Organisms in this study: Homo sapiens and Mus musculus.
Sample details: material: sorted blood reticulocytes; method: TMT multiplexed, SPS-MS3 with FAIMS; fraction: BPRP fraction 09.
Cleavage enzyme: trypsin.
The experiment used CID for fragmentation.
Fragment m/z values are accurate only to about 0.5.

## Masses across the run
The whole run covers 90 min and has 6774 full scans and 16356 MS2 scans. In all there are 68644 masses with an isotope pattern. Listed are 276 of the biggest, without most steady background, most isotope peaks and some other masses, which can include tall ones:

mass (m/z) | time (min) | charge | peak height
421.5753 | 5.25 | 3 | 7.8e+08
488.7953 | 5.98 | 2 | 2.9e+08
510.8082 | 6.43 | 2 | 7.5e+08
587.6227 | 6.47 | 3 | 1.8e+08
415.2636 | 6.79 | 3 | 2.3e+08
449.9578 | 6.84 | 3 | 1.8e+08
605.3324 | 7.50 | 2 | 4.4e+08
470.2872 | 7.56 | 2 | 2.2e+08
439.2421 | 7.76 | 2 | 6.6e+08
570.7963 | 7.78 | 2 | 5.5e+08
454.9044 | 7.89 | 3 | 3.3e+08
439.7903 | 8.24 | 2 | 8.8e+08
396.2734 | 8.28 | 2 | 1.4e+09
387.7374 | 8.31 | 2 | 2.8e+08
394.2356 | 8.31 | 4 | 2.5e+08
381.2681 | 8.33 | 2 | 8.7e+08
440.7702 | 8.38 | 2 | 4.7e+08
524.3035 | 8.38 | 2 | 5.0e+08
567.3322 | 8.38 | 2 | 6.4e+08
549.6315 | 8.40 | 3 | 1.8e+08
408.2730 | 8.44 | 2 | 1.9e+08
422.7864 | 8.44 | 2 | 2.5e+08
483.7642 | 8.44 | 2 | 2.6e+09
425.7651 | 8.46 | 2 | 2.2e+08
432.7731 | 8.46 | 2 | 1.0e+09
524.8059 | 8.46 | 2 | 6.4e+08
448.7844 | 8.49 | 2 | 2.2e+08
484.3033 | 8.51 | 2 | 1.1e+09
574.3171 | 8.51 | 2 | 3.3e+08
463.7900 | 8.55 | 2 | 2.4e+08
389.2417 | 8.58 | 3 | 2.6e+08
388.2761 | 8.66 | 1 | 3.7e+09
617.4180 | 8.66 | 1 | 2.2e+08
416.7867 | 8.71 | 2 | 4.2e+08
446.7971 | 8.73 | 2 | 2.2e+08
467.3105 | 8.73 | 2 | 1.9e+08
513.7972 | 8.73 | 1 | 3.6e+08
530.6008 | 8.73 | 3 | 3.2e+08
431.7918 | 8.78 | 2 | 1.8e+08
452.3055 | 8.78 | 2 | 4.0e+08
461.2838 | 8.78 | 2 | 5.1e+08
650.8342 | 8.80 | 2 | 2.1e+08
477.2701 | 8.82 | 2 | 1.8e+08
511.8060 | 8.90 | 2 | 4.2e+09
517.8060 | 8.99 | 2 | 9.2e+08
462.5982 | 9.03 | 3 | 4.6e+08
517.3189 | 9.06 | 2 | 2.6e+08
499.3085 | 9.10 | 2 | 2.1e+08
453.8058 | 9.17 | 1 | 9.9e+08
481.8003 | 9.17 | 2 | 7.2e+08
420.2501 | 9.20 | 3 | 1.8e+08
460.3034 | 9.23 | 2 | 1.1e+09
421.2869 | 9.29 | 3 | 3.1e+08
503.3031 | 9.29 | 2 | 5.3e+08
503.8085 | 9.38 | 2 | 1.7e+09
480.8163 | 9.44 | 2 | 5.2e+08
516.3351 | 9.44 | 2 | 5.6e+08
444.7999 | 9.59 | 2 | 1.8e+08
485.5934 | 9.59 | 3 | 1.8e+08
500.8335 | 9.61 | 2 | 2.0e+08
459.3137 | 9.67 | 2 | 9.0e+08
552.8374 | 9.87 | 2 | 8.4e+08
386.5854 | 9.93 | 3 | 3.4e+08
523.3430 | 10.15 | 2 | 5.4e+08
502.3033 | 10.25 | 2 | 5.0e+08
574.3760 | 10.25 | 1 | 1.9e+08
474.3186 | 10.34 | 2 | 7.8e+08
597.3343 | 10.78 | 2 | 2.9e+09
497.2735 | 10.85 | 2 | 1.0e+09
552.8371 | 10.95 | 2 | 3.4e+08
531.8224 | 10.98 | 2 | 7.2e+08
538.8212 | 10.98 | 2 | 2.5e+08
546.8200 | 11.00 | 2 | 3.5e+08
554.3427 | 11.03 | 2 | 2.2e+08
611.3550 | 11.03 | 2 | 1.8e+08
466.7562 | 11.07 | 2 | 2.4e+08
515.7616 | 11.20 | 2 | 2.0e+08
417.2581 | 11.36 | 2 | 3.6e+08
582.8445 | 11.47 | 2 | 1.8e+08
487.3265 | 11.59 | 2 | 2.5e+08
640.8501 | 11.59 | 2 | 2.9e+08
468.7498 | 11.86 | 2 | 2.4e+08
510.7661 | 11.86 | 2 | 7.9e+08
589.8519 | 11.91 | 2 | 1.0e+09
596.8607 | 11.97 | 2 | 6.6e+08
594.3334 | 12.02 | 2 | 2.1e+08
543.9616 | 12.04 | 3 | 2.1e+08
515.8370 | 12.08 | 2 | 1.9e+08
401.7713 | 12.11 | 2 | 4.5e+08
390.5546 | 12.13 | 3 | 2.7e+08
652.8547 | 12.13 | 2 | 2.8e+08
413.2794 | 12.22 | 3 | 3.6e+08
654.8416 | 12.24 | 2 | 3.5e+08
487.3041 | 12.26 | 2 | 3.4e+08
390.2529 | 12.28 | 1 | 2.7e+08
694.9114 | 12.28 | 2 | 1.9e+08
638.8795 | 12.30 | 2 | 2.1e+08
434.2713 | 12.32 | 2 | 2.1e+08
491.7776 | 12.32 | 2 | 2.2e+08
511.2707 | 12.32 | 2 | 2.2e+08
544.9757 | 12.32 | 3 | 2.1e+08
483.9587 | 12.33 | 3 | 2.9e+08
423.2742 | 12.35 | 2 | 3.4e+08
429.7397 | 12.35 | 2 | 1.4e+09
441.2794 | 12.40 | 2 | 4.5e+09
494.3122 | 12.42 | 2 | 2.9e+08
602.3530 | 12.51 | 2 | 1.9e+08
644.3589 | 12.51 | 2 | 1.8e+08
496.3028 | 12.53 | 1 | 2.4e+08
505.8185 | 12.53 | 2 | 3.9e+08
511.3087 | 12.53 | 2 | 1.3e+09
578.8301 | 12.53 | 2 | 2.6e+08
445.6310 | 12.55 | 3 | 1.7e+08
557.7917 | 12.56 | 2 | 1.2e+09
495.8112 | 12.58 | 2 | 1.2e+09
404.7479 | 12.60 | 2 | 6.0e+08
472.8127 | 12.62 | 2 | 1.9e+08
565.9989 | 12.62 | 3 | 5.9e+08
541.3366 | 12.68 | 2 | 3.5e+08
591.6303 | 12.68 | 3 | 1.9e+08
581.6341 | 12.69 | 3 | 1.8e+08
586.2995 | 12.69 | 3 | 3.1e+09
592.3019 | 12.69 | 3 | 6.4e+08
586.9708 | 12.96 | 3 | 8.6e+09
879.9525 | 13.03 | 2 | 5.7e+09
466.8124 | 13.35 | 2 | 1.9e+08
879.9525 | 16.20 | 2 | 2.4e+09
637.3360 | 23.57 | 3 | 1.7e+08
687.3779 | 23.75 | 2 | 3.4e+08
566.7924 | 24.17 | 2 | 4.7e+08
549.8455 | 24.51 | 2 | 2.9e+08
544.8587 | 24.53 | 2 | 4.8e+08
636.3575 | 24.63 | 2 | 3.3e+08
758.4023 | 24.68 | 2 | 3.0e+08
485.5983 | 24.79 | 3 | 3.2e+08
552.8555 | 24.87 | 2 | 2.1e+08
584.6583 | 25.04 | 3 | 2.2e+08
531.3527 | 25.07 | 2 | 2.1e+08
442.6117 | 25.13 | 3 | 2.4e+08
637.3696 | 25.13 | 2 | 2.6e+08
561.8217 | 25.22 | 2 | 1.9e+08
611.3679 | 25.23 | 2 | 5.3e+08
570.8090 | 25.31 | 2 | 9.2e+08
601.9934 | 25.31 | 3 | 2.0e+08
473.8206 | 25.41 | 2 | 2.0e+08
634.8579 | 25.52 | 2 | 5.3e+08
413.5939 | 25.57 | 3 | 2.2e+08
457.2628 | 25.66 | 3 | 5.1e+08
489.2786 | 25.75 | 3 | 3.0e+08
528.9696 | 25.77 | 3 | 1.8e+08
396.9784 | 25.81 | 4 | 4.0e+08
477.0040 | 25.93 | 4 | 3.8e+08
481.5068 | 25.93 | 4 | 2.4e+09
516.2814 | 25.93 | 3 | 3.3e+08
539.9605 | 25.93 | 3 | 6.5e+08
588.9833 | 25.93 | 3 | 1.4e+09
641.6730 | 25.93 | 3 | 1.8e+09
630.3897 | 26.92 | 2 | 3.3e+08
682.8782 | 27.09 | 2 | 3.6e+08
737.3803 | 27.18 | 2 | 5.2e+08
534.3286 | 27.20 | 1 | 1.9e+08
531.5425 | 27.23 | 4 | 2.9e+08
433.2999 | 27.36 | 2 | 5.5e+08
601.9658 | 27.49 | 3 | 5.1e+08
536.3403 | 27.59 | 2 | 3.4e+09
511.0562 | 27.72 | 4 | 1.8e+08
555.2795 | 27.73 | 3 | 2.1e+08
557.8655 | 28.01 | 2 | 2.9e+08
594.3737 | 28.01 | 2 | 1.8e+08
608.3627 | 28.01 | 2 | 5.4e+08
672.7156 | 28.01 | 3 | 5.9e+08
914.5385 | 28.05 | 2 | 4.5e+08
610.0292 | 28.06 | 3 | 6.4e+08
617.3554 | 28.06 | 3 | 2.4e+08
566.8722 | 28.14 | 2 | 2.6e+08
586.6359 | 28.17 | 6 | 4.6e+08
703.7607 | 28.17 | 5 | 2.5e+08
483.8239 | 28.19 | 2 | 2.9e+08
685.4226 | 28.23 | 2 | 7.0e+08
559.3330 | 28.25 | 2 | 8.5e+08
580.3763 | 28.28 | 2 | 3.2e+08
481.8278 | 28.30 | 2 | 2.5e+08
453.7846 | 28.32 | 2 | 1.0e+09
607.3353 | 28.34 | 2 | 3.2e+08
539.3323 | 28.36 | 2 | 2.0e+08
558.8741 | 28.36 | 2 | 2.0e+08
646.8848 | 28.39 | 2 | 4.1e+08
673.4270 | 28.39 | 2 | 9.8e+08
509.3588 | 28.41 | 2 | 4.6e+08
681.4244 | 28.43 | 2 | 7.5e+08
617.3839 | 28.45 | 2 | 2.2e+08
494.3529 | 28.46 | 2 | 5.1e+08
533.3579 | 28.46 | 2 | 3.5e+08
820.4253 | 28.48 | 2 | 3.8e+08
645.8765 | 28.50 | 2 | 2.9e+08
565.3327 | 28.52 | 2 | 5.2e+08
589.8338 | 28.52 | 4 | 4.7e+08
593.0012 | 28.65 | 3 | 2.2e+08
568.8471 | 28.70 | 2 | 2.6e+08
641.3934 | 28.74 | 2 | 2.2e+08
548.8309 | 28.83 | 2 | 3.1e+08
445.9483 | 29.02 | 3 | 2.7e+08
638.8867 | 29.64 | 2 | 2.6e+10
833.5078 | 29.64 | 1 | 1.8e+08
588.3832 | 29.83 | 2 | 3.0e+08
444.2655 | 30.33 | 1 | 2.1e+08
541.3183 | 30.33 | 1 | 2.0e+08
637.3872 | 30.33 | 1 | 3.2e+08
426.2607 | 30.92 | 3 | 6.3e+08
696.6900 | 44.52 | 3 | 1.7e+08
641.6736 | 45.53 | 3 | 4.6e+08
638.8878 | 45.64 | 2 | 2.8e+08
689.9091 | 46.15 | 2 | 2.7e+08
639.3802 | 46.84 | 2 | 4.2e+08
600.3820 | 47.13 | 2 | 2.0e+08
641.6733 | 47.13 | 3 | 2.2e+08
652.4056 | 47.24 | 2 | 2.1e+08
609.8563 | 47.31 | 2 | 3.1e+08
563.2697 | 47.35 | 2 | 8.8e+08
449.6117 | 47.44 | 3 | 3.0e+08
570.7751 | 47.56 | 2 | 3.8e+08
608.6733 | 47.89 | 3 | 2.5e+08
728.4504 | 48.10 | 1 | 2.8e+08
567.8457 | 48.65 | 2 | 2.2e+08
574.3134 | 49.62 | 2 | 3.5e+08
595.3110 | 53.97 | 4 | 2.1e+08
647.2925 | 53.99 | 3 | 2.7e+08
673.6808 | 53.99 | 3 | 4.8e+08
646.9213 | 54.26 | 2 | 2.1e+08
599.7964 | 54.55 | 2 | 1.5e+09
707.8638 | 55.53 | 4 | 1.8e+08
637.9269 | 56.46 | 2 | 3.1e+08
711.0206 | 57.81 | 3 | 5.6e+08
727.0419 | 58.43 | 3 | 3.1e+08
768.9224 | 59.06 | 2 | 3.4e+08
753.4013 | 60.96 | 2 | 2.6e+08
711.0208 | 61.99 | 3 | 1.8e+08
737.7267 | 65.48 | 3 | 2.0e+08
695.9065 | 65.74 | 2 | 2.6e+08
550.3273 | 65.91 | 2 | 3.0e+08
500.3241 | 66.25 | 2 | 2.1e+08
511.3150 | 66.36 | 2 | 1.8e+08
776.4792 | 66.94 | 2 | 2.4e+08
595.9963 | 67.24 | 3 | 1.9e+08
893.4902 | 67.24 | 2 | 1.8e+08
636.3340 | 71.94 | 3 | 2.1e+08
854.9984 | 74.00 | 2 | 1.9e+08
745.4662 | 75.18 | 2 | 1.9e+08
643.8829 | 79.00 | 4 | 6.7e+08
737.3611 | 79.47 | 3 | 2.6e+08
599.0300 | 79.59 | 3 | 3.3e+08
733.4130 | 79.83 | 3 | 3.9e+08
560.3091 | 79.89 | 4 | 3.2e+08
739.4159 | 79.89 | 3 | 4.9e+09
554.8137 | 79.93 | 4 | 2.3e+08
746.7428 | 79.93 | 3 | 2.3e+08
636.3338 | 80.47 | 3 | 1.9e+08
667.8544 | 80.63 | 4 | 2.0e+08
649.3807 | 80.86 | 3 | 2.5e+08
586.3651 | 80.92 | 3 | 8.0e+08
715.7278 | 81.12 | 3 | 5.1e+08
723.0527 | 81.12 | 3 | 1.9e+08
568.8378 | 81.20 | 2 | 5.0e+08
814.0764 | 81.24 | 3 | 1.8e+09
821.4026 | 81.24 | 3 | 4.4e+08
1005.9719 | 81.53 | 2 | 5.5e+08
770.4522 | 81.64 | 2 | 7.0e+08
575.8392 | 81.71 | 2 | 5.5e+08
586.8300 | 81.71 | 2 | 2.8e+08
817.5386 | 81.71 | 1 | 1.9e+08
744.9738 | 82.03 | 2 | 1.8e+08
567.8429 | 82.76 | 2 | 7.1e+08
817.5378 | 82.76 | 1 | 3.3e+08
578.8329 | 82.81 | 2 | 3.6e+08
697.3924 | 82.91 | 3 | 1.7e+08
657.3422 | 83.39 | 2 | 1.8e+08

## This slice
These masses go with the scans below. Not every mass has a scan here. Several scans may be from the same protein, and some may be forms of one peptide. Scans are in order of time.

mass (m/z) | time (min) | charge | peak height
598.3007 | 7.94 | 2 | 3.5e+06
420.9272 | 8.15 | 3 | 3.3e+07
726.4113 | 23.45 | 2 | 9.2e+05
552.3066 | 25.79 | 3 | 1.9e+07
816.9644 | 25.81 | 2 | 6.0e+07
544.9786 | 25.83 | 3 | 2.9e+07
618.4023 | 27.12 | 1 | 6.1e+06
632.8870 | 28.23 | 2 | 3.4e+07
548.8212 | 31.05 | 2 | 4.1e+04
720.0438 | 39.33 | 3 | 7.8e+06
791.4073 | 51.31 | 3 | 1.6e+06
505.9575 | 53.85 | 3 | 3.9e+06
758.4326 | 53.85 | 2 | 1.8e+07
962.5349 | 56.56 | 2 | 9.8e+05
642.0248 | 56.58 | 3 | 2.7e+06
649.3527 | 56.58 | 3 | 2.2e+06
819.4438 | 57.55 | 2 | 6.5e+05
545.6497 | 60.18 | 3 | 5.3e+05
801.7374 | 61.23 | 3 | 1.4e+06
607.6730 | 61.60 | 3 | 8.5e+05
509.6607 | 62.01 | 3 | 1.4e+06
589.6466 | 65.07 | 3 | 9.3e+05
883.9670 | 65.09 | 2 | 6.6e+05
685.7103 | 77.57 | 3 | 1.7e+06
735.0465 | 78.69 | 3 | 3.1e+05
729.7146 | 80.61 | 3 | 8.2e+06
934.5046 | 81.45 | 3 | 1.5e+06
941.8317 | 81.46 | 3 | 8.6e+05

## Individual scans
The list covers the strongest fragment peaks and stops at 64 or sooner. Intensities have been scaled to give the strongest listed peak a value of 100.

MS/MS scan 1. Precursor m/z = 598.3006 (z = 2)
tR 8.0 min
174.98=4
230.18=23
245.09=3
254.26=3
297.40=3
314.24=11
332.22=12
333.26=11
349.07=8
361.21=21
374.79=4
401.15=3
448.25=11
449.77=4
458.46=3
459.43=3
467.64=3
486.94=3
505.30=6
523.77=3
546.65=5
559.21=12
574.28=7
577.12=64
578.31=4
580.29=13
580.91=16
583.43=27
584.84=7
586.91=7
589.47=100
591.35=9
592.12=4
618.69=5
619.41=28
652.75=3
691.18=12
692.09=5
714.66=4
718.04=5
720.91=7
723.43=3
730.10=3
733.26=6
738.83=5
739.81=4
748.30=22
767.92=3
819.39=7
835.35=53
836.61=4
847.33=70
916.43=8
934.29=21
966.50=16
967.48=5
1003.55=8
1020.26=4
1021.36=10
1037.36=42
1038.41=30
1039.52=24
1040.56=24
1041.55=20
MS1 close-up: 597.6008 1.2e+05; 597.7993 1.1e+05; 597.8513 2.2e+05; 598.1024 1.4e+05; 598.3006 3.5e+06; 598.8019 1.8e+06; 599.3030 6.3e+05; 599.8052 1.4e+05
Proposed sequence: (tmt)-MSENGVSSR (prob. 99%)
Explained peaks: y1 = 174.98 | y2-NH3 = 245.09 | y3-NH3 = 332.22 | y3 = 349.07 | b1 = 361.21 | b2 or y4 = 448.25 | y5 = 505.30 | b3-H2O = 559.21 | b3 = 577.12 | b3 13C = 578.31 | precursor-H2O++ = 589.47 | y6 = 619.41 | b4 = 691.18 | b4 13C = 692.09 | y7 or b5 = 748.30 | a6 = 819.39 | y8 = 835.35 | b6 = 847.33 | b7-H2O = 916.43 | b7 = 934.29 | b8-H2O = 1003.55 | b8 = 1021.36

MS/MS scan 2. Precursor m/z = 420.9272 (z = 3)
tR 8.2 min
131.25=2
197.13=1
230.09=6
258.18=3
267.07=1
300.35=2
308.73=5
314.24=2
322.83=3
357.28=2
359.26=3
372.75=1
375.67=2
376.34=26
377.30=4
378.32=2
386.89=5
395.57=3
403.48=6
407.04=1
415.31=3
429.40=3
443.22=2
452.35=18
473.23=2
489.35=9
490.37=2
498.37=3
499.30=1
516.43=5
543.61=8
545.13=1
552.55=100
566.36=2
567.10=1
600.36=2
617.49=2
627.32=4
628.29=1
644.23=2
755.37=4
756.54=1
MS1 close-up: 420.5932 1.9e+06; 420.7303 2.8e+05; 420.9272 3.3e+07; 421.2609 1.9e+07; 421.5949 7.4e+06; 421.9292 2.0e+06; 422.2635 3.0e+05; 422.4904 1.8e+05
Proposed sequence: (tmt)-SDSPRLK(tmt) (prob. 98%)
Explained peaks: b4++ = 308.73 | y1-NH3 = 359.26 | y1 = 376.34 | y1 13C = 377.30 | b5++ = 386.89 | b6++ = 443.22 | y2 = 489.35 | y2 13C = 490.37 | b5-NH3 = 755.37 | b5-NH3 13C = 756.54

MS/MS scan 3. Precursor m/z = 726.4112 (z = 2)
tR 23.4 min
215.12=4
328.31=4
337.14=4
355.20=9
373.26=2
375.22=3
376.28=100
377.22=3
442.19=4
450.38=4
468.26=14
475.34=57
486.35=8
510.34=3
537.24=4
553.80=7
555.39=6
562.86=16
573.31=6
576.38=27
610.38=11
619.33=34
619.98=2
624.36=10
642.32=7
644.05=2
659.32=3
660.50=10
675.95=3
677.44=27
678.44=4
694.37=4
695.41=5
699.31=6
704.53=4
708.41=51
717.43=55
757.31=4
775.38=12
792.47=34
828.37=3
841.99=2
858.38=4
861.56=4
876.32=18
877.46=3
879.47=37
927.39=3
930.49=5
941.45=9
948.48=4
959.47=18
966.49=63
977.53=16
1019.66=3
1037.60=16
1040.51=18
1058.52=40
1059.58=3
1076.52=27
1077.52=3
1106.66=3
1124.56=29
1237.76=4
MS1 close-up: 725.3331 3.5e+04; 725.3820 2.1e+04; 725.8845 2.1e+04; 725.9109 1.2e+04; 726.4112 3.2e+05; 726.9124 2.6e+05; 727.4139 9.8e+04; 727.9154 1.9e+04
Proposed sequence: TLISASSDTTVK(tmt) (prob. 99%)
Explained peaks: b2 = 215.12 | b3 = 328.31 | y1 = 376.28 | y1 13C = 377.22 | b5-H2O = 468.26 | y2 = 475.34 | b5 = 486.35 | b6-H2O = 555.39 | y9++ = 562.86 | b6 = 573.31 | y3 = 576.38 | y10-H2O++ = 610.38 | y10++ = 619.33 | b7-H2O = 642.32 | b7 or y4-NH3 = 660.50 | y11++ = 675.95 | y4 = 677.44 | y4 13C = 678.44 | precursor-H2O++ = 717.43 | b8-H2O = 757.31 | b8 = 775.38 | y5 = 792.47 | b9-H2O = 858.38 | y6-H2O = 861.56 | b9 = 876.32 | b9 13C = 877.46 | y6 = 879.47 | y7-H2O = 948.48 | b10-H2O = 959.47 | y7 = 966.49 | b10 = 977.53 | y8-H2O = 1019.66 | y8 = 1037.60 | b11-H2O = 1058.52 | b11-H2O 13C = 1059.58 | b11 = 1076.52 | b11 13C = 1077.52 | y9-H2O = 1106.66 | y9 = 1124.56 | y10 = 1237.76

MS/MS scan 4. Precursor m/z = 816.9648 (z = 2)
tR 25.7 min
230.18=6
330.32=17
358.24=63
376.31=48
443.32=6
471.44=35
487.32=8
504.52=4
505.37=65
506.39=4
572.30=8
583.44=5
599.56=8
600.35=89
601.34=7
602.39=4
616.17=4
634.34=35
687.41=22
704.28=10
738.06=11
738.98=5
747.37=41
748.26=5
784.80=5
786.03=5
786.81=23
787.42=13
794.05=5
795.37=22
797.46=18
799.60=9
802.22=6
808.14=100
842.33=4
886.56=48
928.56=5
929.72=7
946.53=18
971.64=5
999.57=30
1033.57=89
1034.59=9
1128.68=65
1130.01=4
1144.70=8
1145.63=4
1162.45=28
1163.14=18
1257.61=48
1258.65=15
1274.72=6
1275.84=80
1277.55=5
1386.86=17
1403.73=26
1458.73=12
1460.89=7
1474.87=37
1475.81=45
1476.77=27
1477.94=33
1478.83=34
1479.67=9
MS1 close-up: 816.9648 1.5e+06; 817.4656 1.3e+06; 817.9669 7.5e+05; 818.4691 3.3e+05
Proposed sequence: (tmt)-QLESQALEEK(tmt) (prob. 99%)
Explained peaks: a1 = 330.32 | b1 = 358.24 | y1 = 376.31 | a2 = 443.32 | b2 = 471.44 | y2-H2O = 487.32 | y2 = 505.37 | y2 13C = 506.39 | a3 = 572.30 | b3-NH3 = 583.44 | b3 = 600.35 | b3 13C = 601.34 | y3 = 634.34 | b4 = 687.41 | y4 = 747.37 | y4 13C = 748.26 | a5 = 787.42 | b5-H2O = 797.46 | precursor-H2O++ = 808.14 | b6 = 886.56 | y6-H2O = 928.56 | y6 = 946.53 | a7 = 971.64 | b7 = 999.57 | y7 = 1033.57 | y7 13C = 1034.59 | b8 = 1128.68 | y8-H2O = 1144.70 | y8 = 1162.45 | b9 = 1257.61 | y9 = 1275.84

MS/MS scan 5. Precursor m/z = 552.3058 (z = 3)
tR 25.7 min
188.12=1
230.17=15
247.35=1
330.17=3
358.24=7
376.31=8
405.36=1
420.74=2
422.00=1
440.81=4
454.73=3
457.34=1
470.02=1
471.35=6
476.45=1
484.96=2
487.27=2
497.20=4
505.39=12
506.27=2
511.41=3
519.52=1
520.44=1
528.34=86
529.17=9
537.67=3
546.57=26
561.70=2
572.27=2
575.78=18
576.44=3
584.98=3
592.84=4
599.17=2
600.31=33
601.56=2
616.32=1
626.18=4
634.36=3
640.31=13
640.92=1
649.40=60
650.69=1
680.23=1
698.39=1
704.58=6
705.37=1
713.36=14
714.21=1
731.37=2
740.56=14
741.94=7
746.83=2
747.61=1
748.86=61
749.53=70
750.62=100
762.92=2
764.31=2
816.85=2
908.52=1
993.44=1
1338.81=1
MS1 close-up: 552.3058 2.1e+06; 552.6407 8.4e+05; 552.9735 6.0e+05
Proposed sequence: not identified

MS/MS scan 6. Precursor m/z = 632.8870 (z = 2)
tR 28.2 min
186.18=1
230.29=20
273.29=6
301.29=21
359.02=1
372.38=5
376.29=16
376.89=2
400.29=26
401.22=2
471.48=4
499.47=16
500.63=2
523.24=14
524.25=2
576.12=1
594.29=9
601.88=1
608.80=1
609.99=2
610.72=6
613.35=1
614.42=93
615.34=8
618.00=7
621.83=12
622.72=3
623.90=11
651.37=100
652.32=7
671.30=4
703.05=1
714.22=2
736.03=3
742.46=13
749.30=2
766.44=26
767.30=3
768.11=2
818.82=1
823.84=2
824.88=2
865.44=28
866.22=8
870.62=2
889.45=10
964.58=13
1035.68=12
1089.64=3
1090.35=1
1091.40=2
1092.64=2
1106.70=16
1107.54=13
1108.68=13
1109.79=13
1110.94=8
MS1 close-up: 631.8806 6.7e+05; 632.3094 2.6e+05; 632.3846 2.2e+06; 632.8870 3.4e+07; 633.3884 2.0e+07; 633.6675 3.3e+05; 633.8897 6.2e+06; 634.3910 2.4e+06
Proposed sequence: (tmt)-AVVDGAFK(tmt) (prob. 99%)
Explained peaks: a1 = 273.29 | b1 = 301.29 | a2 = 372.38 | y1 = 376.29 | b2 = 400.29 | b2 13C = 401.22 | a3 = 471.48 | b3 = 499.47 | b3 13C = 500.63 | y2 = 523.24 | y2 13C = 524.25 | y3 = 594.29 | b4 = 614.42 | b4 13C = 615.34 | precursor-H2O++ = 623.90 | y4 = 651.37 | y4 13C = 652.32 | b5 = 671.30 | b6 = 742.46 | y5 = 766.44 | y5 13C = 767.30 | y6 = 865.44 | b7 = 889.45 | y7 = 964.58

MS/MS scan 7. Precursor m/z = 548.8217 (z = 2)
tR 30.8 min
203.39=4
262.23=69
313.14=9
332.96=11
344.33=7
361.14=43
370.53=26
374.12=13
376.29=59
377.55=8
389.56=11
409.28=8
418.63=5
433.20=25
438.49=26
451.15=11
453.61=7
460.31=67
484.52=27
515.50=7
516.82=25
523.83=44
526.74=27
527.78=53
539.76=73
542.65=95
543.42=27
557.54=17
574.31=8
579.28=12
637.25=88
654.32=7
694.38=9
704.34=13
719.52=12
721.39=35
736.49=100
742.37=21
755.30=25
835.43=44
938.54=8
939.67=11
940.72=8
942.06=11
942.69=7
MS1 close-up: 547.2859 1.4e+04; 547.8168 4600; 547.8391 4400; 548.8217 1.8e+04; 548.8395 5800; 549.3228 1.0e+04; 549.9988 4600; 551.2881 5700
Proposed sequence: NFVVNFK(tmt) (prob. 98%)
Explained peaks: b2 = 262.23 | b3-NH3 = 344.33 | b3 = 361.14 | y1 = 376.29 | y5++ = 418.63 | b4 = 460.31 | precursor-H2O++ = 539.76 | b5 = 574.31 | y3 = 637.25 | b6-NH3 = 704.34 | y4-NH3 = 719.52 | b6 = 721.39 | y4 = 736.49 | y5 = 835.43

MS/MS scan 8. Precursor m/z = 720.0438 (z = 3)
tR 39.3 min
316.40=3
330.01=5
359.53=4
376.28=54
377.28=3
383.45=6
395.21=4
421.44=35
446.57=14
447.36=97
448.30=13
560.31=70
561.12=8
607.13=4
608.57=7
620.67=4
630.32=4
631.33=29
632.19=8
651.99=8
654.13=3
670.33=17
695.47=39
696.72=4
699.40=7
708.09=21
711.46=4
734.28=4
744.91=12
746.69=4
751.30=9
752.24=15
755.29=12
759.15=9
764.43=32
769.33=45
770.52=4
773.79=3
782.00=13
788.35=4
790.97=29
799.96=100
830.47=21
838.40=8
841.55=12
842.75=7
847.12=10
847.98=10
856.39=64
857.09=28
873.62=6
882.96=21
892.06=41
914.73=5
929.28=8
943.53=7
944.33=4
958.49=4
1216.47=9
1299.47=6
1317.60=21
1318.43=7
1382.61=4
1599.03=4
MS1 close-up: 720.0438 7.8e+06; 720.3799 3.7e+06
Proposed sequence: NGASPNEVSSDGTTPLAIAK(tmt) (prob. 99%)
Explained peaks: y4++ = 316.40 | b4 = 330.01 | y1 = 376.28 | y1 13C = 377.28 | y6++ = 421.44 | y2 = 447.36 | y2 13C = 448.30 | y3 = 560.31 | y3 13C = 561.12 | y4 = 631.33 | y4 13C = 632.19 | y11++ = 651.99 | b7 = 670.33 | y12++ = 695.47 | b15++ = 708.09 | y13++ = 744.91 | b8-H2O = 751.30 | b8-NH3 = 752.24 | b16-H2O++ = 755.29 | b16++ = 764.43 | b8 = 769.33 | b8 13C = 770.52 | b17-H2O++ = 790.97 | b17++ = 799.96 | b9-H2O = 838.40 | y6 = 841.55 | y6 13C = 842.75 | b9 or b18++ = 856.39 | b19-H2O++ = 882.96 | b19++ = 892.06 | b10 = 943.53 | y17++ = 958.49 | b13 = 1216.47 | b14-H2O = 1299.47 | b14 = 1317.60 | b14 13C = 1318.43

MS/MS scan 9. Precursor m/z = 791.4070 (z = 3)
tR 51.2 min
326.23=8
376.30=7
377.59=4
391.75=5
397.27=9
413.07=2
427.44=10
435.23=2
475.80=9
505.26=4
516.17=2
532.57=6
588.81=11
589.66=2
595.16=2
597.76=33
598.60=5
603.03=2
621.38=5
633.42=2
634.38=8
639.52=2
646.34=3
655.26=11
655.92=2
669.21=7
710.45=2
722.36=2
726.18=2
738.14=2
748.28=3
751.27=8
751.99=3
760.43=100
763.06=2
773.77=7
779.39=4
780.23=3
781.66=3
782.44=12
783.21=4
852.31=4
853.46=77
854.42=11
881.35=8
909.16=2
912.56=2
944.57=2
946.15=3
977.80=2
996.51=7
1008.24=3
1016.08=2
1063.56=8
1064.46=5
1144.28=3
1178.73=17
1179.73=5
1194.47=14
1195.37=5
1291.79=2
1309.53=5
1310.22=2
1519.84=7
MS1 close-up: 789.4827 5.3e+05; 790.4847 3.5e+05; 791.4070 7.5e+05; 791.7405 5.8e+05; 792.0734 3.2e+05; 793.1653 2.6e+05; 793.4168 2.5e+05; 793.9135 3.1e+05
Proposed sequence: (tmt)-SSPPAIAPLDPTDSC(cam)EEK(tmt) (prob. 99%)
Explained peaks: b7++ = 427.44 | b8++ = 475.80 | y2 = 505.26 | b9++ = 532.57 | y8++ = 597.76 | y3 = 634.38 | y9-H2O++ = 646.34 | y9++ = 655.26 | b5 = 669.21 | y11-H2O++ = 751.27 | y11++ = 760.43 | b6 = 782.44 | y13++ = 852.31 | b7 = 853.46 | b7 13C = 854.42 | y5 = 881.35 | y6 = 996.51 | b9 = 1063.56 | b9 13C = 1064.46 | b10 = 1178.73 | b10 13C = 1179.73 | y8 = 1194.47 | y8 13C = 1195.37 | y9 = 1309.53 | y11 = 1519.84

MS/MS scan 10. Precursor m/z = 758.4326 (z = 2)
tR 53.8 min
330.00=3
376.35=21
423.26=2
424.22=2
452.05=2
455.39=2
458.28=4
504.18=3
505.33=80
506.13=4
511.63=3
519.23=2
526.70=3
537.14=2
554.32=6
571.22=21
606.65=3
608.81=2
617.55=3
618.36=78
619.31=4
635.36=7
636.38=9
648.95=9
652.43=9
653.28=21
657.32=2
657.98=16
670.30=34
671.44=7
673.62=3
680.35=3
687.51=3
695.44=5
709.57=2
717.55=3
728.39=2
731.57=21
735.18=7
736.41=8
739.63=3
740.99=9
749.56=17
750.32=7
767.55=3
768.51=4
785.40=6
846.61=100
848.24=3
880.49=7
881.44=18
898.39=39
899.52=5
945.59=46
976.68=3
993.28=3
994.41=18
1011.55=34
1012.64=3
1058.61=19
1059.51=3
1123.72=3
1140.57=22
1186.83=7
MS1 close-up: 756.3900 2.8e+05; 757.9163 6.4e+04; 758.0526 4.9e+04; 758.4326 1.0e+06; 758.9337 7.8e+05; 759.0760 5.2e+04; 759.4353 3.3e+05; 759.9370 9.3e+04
Proposed sequence: SNQQLVDIIEK(tmt) (prob. 99%)
Explained peaks: y1 = 376.35 | b4 = 458.28 | y2 = 505.33 | y2 13C = 506.13 | b5-NH3 = 554.32 | b5 = 571.22 | y3 = 618.36 | y3 13C = 619.31 | y9-H2O++ = 648.95 | b6-H2O = 652.43 | b6-NH3 = 653.28 | y9++ = 657.98 | b6 = 670.30 | b6 13C = 671.44 | y4 = 731.57 | precursor-H2O++ = 749.56 | b7 = 785.40 | y5 = 846.61 | b8-H2O = 880.49 | b8-NH3 = 881.44 | b8 = 898.39 | b8 13C = 899.52 | y6 = 945.59 | b9 = 1011.55 | b9 13C = 1012.64 | y7 = 1058.61 | y7 13C = 1059.51 | b10 = 1140.57 | y8 = 1186.83

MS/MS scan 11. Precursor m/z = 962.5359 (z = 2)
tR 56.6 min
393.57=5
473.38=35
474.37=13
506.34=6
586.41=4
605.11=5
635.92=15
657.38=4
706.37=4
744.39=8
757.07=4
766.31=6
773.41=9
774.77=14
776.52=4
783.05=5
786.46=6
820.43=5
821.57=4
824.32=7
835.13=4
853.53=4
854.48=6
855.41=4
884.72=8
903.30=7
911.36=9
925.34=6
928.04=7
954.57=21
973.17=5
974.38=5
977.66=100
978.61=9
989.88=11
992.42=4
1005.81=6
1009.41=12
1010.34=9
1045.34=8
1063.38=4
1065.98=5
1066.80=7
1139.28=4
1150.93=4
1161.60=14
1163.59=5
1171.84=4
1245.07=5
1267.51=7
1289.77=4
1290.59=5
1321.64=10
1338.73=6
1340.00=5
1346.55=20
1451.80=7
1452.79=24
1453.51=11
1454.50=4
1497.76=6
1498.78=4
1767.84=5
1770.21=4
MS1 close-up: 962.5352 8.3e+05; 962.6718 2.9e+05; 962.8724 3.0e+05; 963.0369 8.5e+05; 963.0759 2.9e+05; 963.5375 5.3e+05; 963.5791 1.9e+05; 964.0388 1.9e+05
Proposed sequence: (tmt)-YLEANMTQSALPK(tmt) (prob. 99%)
Explained peaks: y2 = 473.38 | y2 13C = 474.37 | b2 = 506.34 | y3 = 586.41 | y4 = 657.38 | b4 = 706.37 | y5 = 744.39 | b5 = 820.43 | y6-H2O = 854.48 | b8-NH3 = 1163.59 | b9 = 1267.51 | y10 = 1289.77 | b10-NH3 = 1321.64 | b10 = 1338.73 | b11 = 1451.80

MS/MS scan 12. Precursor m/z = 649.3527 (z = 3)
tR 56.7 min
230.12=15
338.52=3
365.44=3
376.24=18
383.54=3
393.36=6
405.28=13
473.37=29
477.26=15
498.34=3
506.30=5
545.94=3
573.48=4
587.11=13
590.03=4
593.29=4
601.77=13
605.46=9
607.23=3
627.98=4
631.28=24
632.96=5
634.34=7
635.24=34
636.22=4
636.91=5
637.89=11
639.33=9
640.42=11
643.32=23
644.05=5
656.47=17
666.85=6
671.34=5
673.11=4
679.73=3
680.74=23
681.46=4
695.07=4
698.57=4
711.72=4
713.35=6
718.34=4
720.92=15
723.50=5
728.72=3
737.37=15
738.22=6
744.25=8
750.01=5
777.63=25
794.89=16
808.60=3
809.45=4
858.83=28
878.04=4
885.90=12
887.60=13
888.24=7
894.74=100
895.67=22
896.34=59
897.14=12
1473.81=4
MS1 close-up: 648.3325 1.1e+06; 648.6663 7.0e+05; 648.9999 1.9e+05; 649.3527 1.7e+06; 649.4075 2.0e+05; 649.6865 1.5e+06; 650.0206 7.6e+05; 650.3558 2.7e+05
Proposed sequence: unassigned

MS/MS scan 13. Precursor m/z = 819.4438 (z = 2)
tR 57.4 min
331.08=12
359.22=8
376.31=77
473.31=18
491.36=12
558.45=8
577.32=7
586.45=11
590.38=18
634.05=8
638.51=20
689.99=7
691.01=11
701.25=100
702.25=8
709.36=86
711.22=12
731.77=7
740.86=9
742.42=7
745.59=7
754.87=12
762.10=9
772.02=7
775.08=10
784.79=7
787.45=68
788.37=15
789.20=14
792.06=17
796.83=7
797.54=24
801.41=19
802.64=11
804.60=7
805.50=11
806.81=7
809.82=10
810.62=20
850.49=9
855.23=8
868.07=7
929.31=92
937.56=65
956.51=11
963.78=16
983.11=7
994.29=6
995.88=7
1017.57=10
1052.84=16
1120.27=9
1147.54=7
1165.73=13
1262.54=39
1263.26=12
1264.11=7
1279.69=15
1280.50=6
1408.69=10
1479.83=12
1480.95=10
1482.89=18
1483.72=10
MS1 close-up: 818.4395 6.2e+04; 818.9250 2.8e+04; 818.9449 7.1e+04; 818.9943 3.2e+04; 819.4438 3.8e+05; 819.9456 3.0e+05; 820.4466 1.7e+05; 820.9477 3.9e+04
Proposed sequence: (tmt)-ENIDIDAFDK(tmt) (prob. 99%)
Explained peaks: a1 = 331.08 | y1 = 376.31 | b2 = 473.31 | y2 = 491.36 | a3 = 558.45 | b3 = 586.45 | y3 = 638.51 | b4 = 701.25 | b4 13C = 702.25 | y4 = 709.36 | b5-NH3 = 797.54 | precursor-H2O++ = 810.62 | b6 = 929.31 | y6 = 937.56 | y8 = 1165.73 | b9 = 1262.54 | y9 = 1279.69 | y9 13C = 1280.50

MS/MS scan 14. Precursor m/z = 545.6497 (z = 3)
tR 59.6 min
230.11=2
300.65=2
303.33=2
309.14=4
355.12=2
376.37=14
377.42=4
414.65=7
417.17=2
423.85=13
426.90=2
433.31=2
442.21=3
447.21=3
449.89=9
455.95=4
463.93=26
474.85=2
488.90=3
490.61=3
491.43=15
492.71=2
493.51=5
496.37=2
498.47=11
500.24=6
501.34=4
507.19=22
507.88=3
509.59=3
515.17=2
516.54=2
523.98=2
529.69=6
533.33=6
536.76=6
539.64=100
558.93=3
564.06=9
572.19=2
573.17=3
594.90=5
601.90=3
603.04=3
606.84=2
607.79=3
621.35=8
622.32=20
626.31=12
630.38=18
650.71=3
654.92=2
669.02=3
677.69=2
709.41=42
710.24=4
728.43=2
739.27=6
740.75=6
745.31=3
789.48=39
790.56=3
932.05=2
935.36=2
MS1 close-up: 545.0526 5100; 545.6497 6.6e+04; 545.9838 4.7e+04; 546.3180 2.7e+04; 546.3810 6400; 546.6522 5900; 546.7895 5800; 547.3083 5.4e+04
Proposed sequence: (tmt)-LLGLYHSMDK(tmt) (prob. 99%)
Explained peaks: y1 = 376.37 | y1 13C = 377.42 | y5++ = 423.85 | b6++ = 463.93 | y2 = 491.43 | b7-H2O++ = 498.47 | b7++ = 507.19 | precursor-H2O+++ = 539.64 | b8-H2O++ = 564.06 | b9-H2O++ = 621.35 | y3 = 622.32 | b4 = 626.31 | b9++ = 630.38 | y4 = 709.41 | y4 13C = 710.24 | b5 = 789.48 | b5 13C = 790.56

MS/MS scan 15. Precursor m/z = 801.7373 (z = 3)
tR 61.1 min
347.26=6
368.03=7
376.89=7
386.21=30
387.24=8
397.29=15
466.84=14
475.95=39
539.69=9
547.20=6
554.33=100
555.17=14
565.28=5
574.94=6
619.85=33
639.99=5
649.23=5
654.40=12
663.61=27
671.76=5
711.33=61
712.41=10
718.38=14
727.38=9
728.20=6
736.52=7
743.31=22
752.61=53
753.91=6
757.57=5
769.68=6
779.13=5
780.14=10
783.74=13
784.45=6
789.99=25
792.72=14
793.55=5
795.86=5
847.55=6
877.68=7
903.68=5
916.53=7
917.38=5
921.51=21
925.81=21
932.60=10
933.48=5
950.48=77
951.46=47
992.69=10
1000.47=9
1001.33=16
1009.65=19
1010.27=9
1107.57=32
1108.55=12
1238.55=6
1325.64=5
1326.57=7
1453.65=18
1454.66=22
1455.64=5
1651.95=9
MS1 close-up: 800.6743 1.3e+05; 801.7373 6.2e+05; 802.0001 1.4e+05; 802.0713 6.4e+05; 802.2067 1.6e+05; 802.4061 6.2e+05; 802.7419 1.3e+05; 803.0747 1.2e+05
Proposed sequence: (tmt)-NFGYPLGEMSQPTPTPAPGGR (prob. 90%)
Explained peaks: y8++ = 376.89 | y4 = 386.21 | y4 13C = 387.24 | y10-H2O++ = 466.84 | y10++ = 475.95 | y11++ = 539.69 | y6 = 554.33 | y6 13C = 555.17 | b9++ = 619.85 | y13-H2O++ = 639.99 | b10-H2O++ = 654.40 | b10++ = 663.61 | b4 = 711.33 | b4 13C = 712.41 | b11-H2O++ = 718.38 | b11++ = 727.38 | y8 = 752.61 | precursor-H2O+++ = 795.86 | b15-H2O++ = 916.53 | b6 = 921.51 | b15++ = 925.81 | y10 = 950.48 | y10 13C = 951.46 | b17-H2O++ = 1000.47 | b17++ = 1009.65 | b8 = 1107.57 | b8 13C = 1108.55 | b9 = 1238.55 | b10 = 1325.64 | b11 = 1453.65 | b13 = 1651.95

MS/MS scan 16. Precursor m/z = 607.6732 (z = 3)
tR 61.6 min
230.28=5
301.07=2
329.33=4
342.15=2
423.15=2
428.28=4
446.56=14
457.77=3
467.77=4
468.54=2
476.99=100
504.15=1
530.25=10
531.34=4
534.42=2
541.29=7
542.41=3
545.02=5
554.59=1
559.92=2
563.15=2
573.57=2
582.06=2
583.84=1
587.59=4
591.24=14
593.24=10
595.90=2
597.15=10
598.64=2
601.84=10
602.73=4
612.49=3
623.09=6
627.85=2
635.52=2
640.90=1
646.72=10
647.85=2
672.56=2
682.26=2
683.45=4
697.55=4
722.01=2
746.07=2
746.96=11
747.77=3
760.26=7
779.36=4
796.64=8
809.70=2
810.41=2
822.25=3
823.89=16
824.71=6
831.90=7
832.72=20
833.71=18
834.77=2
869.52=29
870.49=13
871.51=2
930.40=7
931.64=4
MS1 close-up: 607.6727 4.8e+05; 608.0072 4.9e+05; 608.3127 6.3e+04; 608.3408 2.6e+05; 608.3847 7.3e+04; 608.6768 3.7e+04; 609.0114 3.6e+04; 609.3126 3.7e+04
Proposed sequence: (tmt)-VVLAAADLGTEAGVQR with a sodium ion in place of a proton (+21.982 Da) (unlocalised) (prob. 90%)
Explained peaks: b1 = 329.33 | b2 = 428.28 | y9++ = 476.99 | y5 = 530.25 | y5 13C = 531.34 | y10++ = 534.42 | b3 = 541.29 | b3 13C = 542.41 | precursor-H2O+++ = 601.84 | b4 = 612.49 | b11++ = 646.72 | b5 = 683.45 | y14++ = 697.55 | y15++ = 746.96 | b15++ = 823.89 | b7 = 869.52 | b7 13C = 870.49

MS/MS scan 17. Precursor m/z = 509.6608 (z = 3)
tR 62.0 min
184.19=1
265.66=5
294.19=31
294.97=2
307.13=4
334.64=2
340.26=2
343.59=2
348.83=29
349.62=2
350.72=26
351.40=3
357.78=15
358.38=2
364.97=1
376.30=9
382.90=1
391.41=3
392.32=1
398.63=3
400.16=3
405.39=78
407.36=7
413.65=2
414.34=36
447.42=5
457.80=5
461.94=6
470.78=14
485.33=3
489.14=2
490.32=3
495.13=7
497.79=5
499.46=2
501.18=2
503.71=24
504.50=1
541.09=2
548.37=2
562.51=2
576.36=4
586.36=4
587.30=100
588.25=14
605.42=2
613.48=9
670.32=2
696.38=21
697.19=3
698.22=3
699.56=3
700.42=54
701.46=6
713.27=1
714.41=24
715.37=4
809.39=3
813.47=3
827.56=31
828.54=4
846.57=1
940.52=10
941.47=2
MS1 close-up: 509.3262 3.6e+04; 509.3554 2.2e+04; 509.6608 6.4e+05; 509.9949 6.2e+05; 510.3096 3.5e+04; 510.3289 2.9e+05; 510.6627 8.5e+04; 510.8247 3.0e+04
Proposed sequence: (tmt)-IAAQTLLGT(-h2o)AK(tmt) (prob. 85%); alternatively something unlisted (prob. 15%)
Explained peaks: y3++ = 265.66 | y4++ = 294.19 | b5-H2O++ = 348.83 | y5++ = 350.72 | b5++ = 357.78 | y1 = 376.30 | b6-H2O++ = 405.39 | y6++ = 407.36 | b2 or b6++ = 414.34 | y2 = 447.42 | y7++ = 457.80 | b7-H2O++ = 461.94 | b7++ = 470.78 | b3 = 485.33 | precursor-H2O+++ = 503.71 | b10++ = 576.36 | y4 = 587.30 | y4 13C = 588.25 | b4 = 613.48 | b5-H2O = 696.38 | b5-H2O 13C = 697.19 | y5 = 700.42 | y5 13C = 701.46 | b5 = 714.41 | b5 13C = 715.37 | y6 = 813.47 | b6 = 827.56 | b6 13C = 828.54 | b7 = 940.52 | b7 13C = 941.47

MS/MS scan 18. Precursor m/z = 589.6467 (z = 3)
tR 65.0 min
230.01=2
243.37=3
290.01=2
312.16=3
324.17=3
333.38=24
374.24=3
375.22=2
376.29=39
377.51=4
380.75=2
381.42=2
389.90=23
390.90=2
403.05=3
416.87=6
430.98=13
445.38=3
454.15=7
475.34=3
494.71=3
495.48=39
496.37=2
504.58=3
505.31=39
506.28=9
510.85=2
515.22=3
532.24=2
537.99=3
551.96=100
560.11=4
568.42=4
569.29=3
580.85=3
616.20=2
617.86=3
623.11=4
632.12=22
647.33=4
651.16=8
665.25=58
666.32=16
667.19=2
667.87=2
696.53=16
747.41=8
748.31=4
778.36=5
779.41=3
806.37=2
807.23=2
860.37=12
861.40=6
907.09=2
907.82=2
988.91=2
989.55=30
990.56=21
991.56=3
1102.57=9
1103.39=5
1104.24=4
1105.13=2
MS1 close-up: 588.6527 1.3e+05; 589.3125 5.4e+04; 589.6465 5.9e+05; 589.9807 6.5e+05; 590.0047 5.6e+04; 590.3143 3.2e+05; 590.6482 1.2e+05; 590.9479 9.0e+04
Proposed sequence: (tmt)-PGMTMIEIC(cam)EK(tmt) (prob. 99%)
Explained peaks: y3++ = 333.38 | b5++ = 374.24 | y1 = 376.29 | y4++ = 389.90 | b6++ = 430.98 | y5++ = 454.15 | b7++ = 495.48 | y2 = 505.31 | y2 13C = 506.28 | b3 = 515.22 | b8++ = 551.96 | b9++ = 632.12 | y3-H2O = 647.33 | y3 = 665.25 | y3 13C = 666.32 | b10++ = 696.53 | b5 = 747.41 | b5 13C = 748.31 | y4 = 778.36 | b6 = 860.37 | b6 13C = 861.40 | b7 = 989.55 | b7 13C = 990.56 | b8 = 1102.57 | b8 13C = 1103.39

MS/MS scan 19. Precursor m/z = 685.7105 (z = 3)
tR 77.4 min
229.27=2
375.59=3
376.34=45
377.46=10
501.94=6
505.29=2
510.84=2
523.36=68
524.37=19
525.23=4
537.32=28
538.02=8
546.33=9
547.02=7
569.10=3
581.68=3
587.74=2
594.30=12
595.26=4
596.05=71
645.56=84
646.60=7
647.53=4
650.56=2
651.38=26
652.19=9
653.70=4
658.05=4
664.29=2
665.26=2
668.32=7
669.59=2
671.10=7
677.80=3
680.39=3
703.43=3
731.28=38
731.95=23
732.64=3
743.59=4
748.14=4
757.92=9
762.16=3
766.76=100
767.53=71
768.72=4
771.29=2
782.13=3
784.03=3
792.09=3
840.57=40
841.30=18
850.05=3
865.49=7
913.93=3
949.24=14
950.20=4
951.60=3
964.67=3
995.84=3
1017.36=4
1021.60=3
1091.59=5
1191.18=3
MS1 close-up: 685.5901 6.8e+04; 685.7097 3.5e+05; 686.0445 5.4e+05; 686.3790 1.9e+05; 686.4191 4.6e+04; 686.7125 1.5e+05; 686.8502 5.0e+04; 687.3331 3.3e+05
Compared with scan 6, this peptide measures about 790.35 Da heavier. Recurring here: that scan's y1, y2, y3, y4, y6 and y7. Shifted by that mass: that scan's b1 to 1091.59 (b9 here).
Proposed sequence: (tmt)-SAPDFTATAVVDGAFK(tmt) (prob. 99%)
Explained peaks: y1 = 376.34 | y1 13C = 377.46 | b8++ = 510.84 | y2 = 523.36 | y2 13C = 524.37 | b9-H2O++ = 537.32 | b9++ = 546.33 | y3 = 594.30 | y3 13C = 595.26 | b10++ = 596.05 | b11++ = 645.56 | y4 = 651.38 | y4 13C = 652.19 | b13++ = 731.28 | b14-H2O++ = 757.92 | b14++ = 766.76 | b15++ = 840.57 | y6 = 865.49 | y7 = 964.67 | b9 = 1091.59

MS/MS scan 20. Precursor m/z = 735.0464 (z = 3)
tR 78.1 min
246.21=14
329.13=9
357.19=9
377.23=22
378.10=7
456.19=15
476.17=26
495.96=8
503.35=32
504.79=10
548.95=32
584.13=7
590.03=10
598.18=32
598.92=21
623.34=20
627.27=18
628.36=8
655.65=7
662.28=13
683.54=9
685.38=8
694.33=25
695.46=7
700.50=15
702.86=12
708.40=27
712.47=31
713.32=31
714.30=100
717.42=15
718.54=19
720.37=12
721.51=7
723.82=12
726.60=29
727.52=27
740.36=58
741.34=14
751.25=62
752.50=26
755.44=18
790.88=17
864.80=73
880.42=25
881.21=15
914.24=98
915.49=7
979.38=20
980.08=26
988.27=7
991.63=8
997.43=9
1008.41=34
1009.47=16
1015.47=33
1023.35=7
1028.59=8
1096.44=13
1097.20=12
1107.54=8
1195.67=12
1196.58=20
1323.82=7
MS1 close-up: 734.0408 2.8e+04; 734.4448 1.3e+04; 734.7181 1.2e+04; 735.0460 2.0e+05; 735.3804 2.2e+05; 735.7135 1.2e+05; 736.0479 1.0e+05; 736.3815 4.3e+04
Proposed sequence: (tmt)-VSPNLPC(cam)VVQEGAM(ox)VMAR (prob. 99%)
Explained peaks: y2 = 246.21 | b1 = 329.13 | y3 = 377.23 | y3 13C = 378.10 | y4 = 476.17 | y9++ = 504.79 | b8++ = 548.95 | b9++ = 598.18 | y5 = 623.34 | b4 = 627.27 | b4 13C = 628.36 | b10++ = 662.28 | y6 = 694.33 | y6 13C = 695.46 | a5 = 712.47 | b5 = 740.36 | b5 13C = 741.34 | y7 = 751.25 | b12++ = 755.44 | b13++ = 790.88 | b14++ = 864.80 | y8 = 880.42 | b15++ = 914.24 | b16++ or b7-H2O = 979.38 | b7 = 997.43 | y9 = 1008.41 | y9 13C = 1009.47 | b17++ = 1015.47 | b8 = 1096.44 | y10 = 1107.54 | b9 = 1195.67 | b10 = 1323.82

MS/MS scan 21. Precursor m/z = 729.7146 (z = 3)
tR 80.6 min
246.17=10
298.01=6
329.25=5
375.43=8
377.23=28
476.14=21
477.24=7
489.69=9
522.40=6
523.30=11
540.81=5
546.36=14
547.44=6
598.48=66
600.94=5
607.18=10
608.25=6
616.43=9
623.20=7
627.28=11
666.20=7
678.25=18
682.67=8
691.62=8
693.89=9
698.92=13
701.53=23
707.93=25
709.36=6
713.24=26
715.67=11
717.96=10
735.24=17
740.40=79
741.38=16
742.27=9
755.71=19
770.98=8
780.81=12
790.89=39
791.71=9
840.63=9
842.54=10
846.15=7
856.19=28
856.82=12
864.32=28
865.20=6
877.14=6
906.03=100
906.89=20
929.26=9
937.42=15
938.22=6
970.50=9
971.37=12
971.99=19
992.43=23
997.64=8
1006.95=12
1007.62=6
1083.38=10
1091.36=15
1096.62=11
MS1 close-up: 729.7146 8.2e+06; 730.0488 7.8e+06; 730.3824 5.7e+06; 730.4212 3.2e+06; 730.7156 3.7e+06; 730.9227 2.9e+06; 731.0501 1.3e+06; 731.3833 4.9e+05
Compared with scan 20, the neutral mass is about 16.00 Da lighter. Shared peaks include scan 20's b4, b5, b8, b9++, b13++, y2, y3 and y4. Moved by the same mass, divided by the ion's charge: that scan's b14++ to 856.82, b15++ to 906.03, y5 to 607.18, y6 to 678.25, y7 to 735.24.
Proposed sequence: (tmt)-VSPNLPC(cam)VVQEGAMVMAR (prob. 99%)
Explained peaks: y2 = 246.17 | b1 = 329.25 | y3 = 377.23 | y4 = 476.14 | y4 13C = 477.24 | y10++ = 546.36 | b9++ = 598.48 | y5 = 607.18 | b4 = 627.28 | y6 = 678.25 | b11-H2O++ = 717.96 | y7 = 735.24 | b5 = 740.40 | b5 13C = 741.38 | y14++ = 780.81 | b13++ = 790.89 | b14++ = 856.82 | y8 = 864.32 | y8 13C = 865.20 | b15++ = 906.03 | b16++ = 971.37 | y9 = 992.43 | b17++ = 1006.95 | y10 = 1091.36 | b8 = 1096.62

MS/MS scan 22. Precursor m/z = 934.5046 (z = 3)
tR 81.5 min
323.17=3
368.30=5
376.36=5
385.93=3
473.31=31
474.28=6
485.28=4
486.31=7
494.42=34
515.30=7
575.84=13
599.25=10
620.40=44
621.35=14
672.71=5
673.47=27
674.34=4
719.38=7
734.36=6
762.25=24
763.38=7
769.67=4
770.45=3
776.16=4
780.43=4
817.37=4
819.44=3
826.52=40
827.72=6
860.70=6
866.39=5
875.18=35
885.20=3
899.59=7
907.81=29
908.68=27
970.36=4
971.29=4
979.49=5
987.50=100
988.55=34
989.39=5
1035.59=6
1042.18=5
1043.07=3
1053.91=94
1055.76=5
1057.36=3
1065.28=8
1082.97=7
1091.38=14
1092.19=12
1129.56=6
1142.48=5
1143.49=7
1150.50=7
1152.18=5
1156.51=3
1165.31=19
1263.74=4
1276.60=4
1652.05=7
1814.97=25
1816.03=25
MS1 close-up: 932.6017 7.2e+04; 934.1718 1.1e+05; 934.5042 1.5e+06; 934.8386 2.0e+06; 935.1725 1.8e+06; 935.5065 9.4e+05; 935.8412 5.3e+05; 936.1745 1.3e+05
Proposed sequence: (tmt)-VQTDPPSVPIC(cam)DLYPNGVFPK(tmt) (prob. 99%)
Explained peaks: y1 = 376.36 | y2 = 473.31 | y2 13C = 474.28 | y7++ = 494.42 | y8++ or b9++ = 575.84 | y3 = 620.40 | y3 13C = 621.35 | b4 = 673.47 | b4 13C = 674.34 | y4 = 719.38 | y12++ or b13++ = 826.52 | y13++ = 875.18 | b14++ = 907.81 | y7 = 987.50 | y7 13C = 988.55 | b8-H2O = 1035.59 | b17++ = 1042.18 | y17++ = 1065.28 | b18++ = 1091.38 | b19++ = 1165.31 | b14 = 1814.97 | b14 13C = 1816.03

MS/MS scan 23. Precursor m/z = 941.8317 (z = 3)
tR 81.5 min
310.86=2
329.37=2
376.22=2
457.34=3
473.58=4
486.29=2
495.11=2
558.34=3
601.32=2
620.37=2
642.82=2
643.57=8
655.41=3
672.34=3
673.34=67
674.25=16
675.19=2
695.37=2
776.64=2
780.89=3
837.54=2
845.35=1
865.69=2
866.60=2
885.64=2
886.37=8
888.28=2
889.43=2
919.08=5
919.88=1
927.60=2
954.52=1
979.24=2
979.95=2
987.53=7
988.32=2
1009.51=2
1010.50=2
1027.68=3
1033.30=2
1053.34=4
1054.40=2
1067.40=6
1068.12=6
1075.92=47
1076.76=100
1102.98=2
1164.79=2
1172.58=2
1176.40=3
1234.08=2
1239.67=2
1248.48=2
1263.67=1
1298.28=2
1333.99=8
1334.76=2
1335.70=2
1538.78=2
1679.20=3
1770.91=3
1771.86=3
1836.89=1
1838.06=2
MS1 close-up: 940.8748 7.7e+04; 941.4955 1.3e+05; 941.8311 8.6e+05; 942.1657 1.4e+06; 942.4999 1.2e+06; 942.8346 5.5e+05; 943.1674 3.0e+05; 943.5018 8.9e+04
Proposed sequence: not identified

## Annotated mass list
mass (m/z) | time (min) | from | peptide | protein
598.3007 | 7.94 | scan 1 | (tmt)-MSENGVSSR | Naa25
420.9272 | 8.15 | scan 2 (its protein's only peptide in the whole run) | (tmt)-SDSPRLK(tmt) | Nipbl (rests on one peptide)
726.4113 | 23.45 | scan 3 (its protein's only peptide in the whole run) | TLISASSDTTVK(tmt) | Wdr48 (rests on one peptide)
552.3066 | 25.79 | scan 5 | no label | -
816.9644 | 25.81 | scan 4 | (tmt)-QLESQALEEK(tmt) | Metap2
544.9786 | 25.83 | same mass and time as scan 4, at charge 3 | (tmt)-QLESQALEEK(tmt) | Metap2
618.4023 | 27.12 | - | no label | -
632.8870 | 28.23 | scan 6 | (tmt)-AVVDGAFK(tmt) | Prdx2
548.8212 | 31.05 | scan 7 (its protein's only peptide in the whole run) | NFVVNFK(tmt) | Ifih1 (rests on one peptide)
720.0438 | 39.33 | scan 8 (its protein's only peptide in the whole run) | NGASPNEVSSDGTTPLAIAK(tmt) | ANK1 (rests on one peptide)
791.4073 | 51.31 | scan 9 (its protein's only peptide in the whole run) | (tmt)-SSPPAIAPLDPTDSC(cam)EEK(tmt) | Eif2d (rests on one peptide)
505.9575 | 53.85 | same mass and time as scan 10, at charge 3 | SNQQLVDIIEK(tmt) | Psme3
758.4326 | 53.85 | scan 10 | SNQQLVDIIEK(tmt) | Psme3
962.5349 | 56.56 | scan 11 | (tmt)-YLEANMTQSALPK(tmt) | Ola1
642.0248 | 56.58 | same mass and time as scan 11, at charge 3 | (tmt)-YLEANMTQSALPK(tmt) | Ola1
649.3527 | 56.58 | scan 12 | no label | -
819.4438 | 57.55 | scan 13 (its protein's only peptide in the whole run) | (tmt)-ENIDIDAFDK(tmt) | DENND4A (rests on one peptide)
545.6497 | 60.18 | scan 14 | (tmt)-LLGLYHSMDK(tmt) | Naa25
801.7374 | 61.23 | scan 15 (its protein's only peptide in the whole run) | (tmt)-NFGYPLGEMSQPTPTPAPGGR | Tab1 (rests on one peptide)
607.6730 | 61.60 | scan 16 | (tmt)-VVLAAADLGTEAGVQR with a sodium ion in place of a proton (+21.982 Da); the site is not settled | Spr
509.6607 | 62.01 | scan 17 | (tmt)-IAAQTLLGT(-h2o)AK(tmt) | Pycr3
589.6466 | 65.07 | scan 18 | (tmt)-PGMTMIEIC(cam)EK(tmt) | Metap2
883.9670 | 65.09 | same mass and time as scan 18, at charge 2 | (tmt)-PGMTMIEIC(cam)EK(tmt) | Metap2
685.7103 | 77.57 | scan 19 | (tmt)-SAPDFTATAVVDGAFK(tmt) | Prdx2
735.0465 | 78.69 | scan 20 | (tmt)-VSPNLPC(cam)VVQEGAM(ox)VMAR | Pycr3
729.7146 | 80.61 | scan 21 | (tmt)-VSPNLPC(cam)VVQEGAMVMAR | Pycr3
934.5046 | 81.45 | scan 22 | (tmt)-VQTDPPSVPIC(cam)DLYPNGVFPK(tmt) | Metap2
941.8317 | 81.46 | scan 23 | no label | -

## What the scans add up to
- Scans 1 and 14: 2 peptides of N-alpha-acetyltransferase 25, NatB auxiliary subunit (Naa25, Q8BWZ3). These scans cover residues 423-432 and 715-723 of its 972 residues.
- Scans 4, 18 and 22: 3 peptides of Methionine aminopeptidase 2 (Metap2, O08663). These scans cover residues 70-79, 111-131 and 189-199 of its 478 residues.
- Scans 6 and 19: 2 peptides of Peroxiredoxin-2 (Prdx2, Q61171). These scans cover residues 11-26 of its 198 residues.
- Scans 17, 20 and 21: 2 peptides of Pyrroline-5-carboxylate reductase 3 (Pycr3, Q9DCC4). These scans cover residues 123-140 and 208-218 of its 274 residues.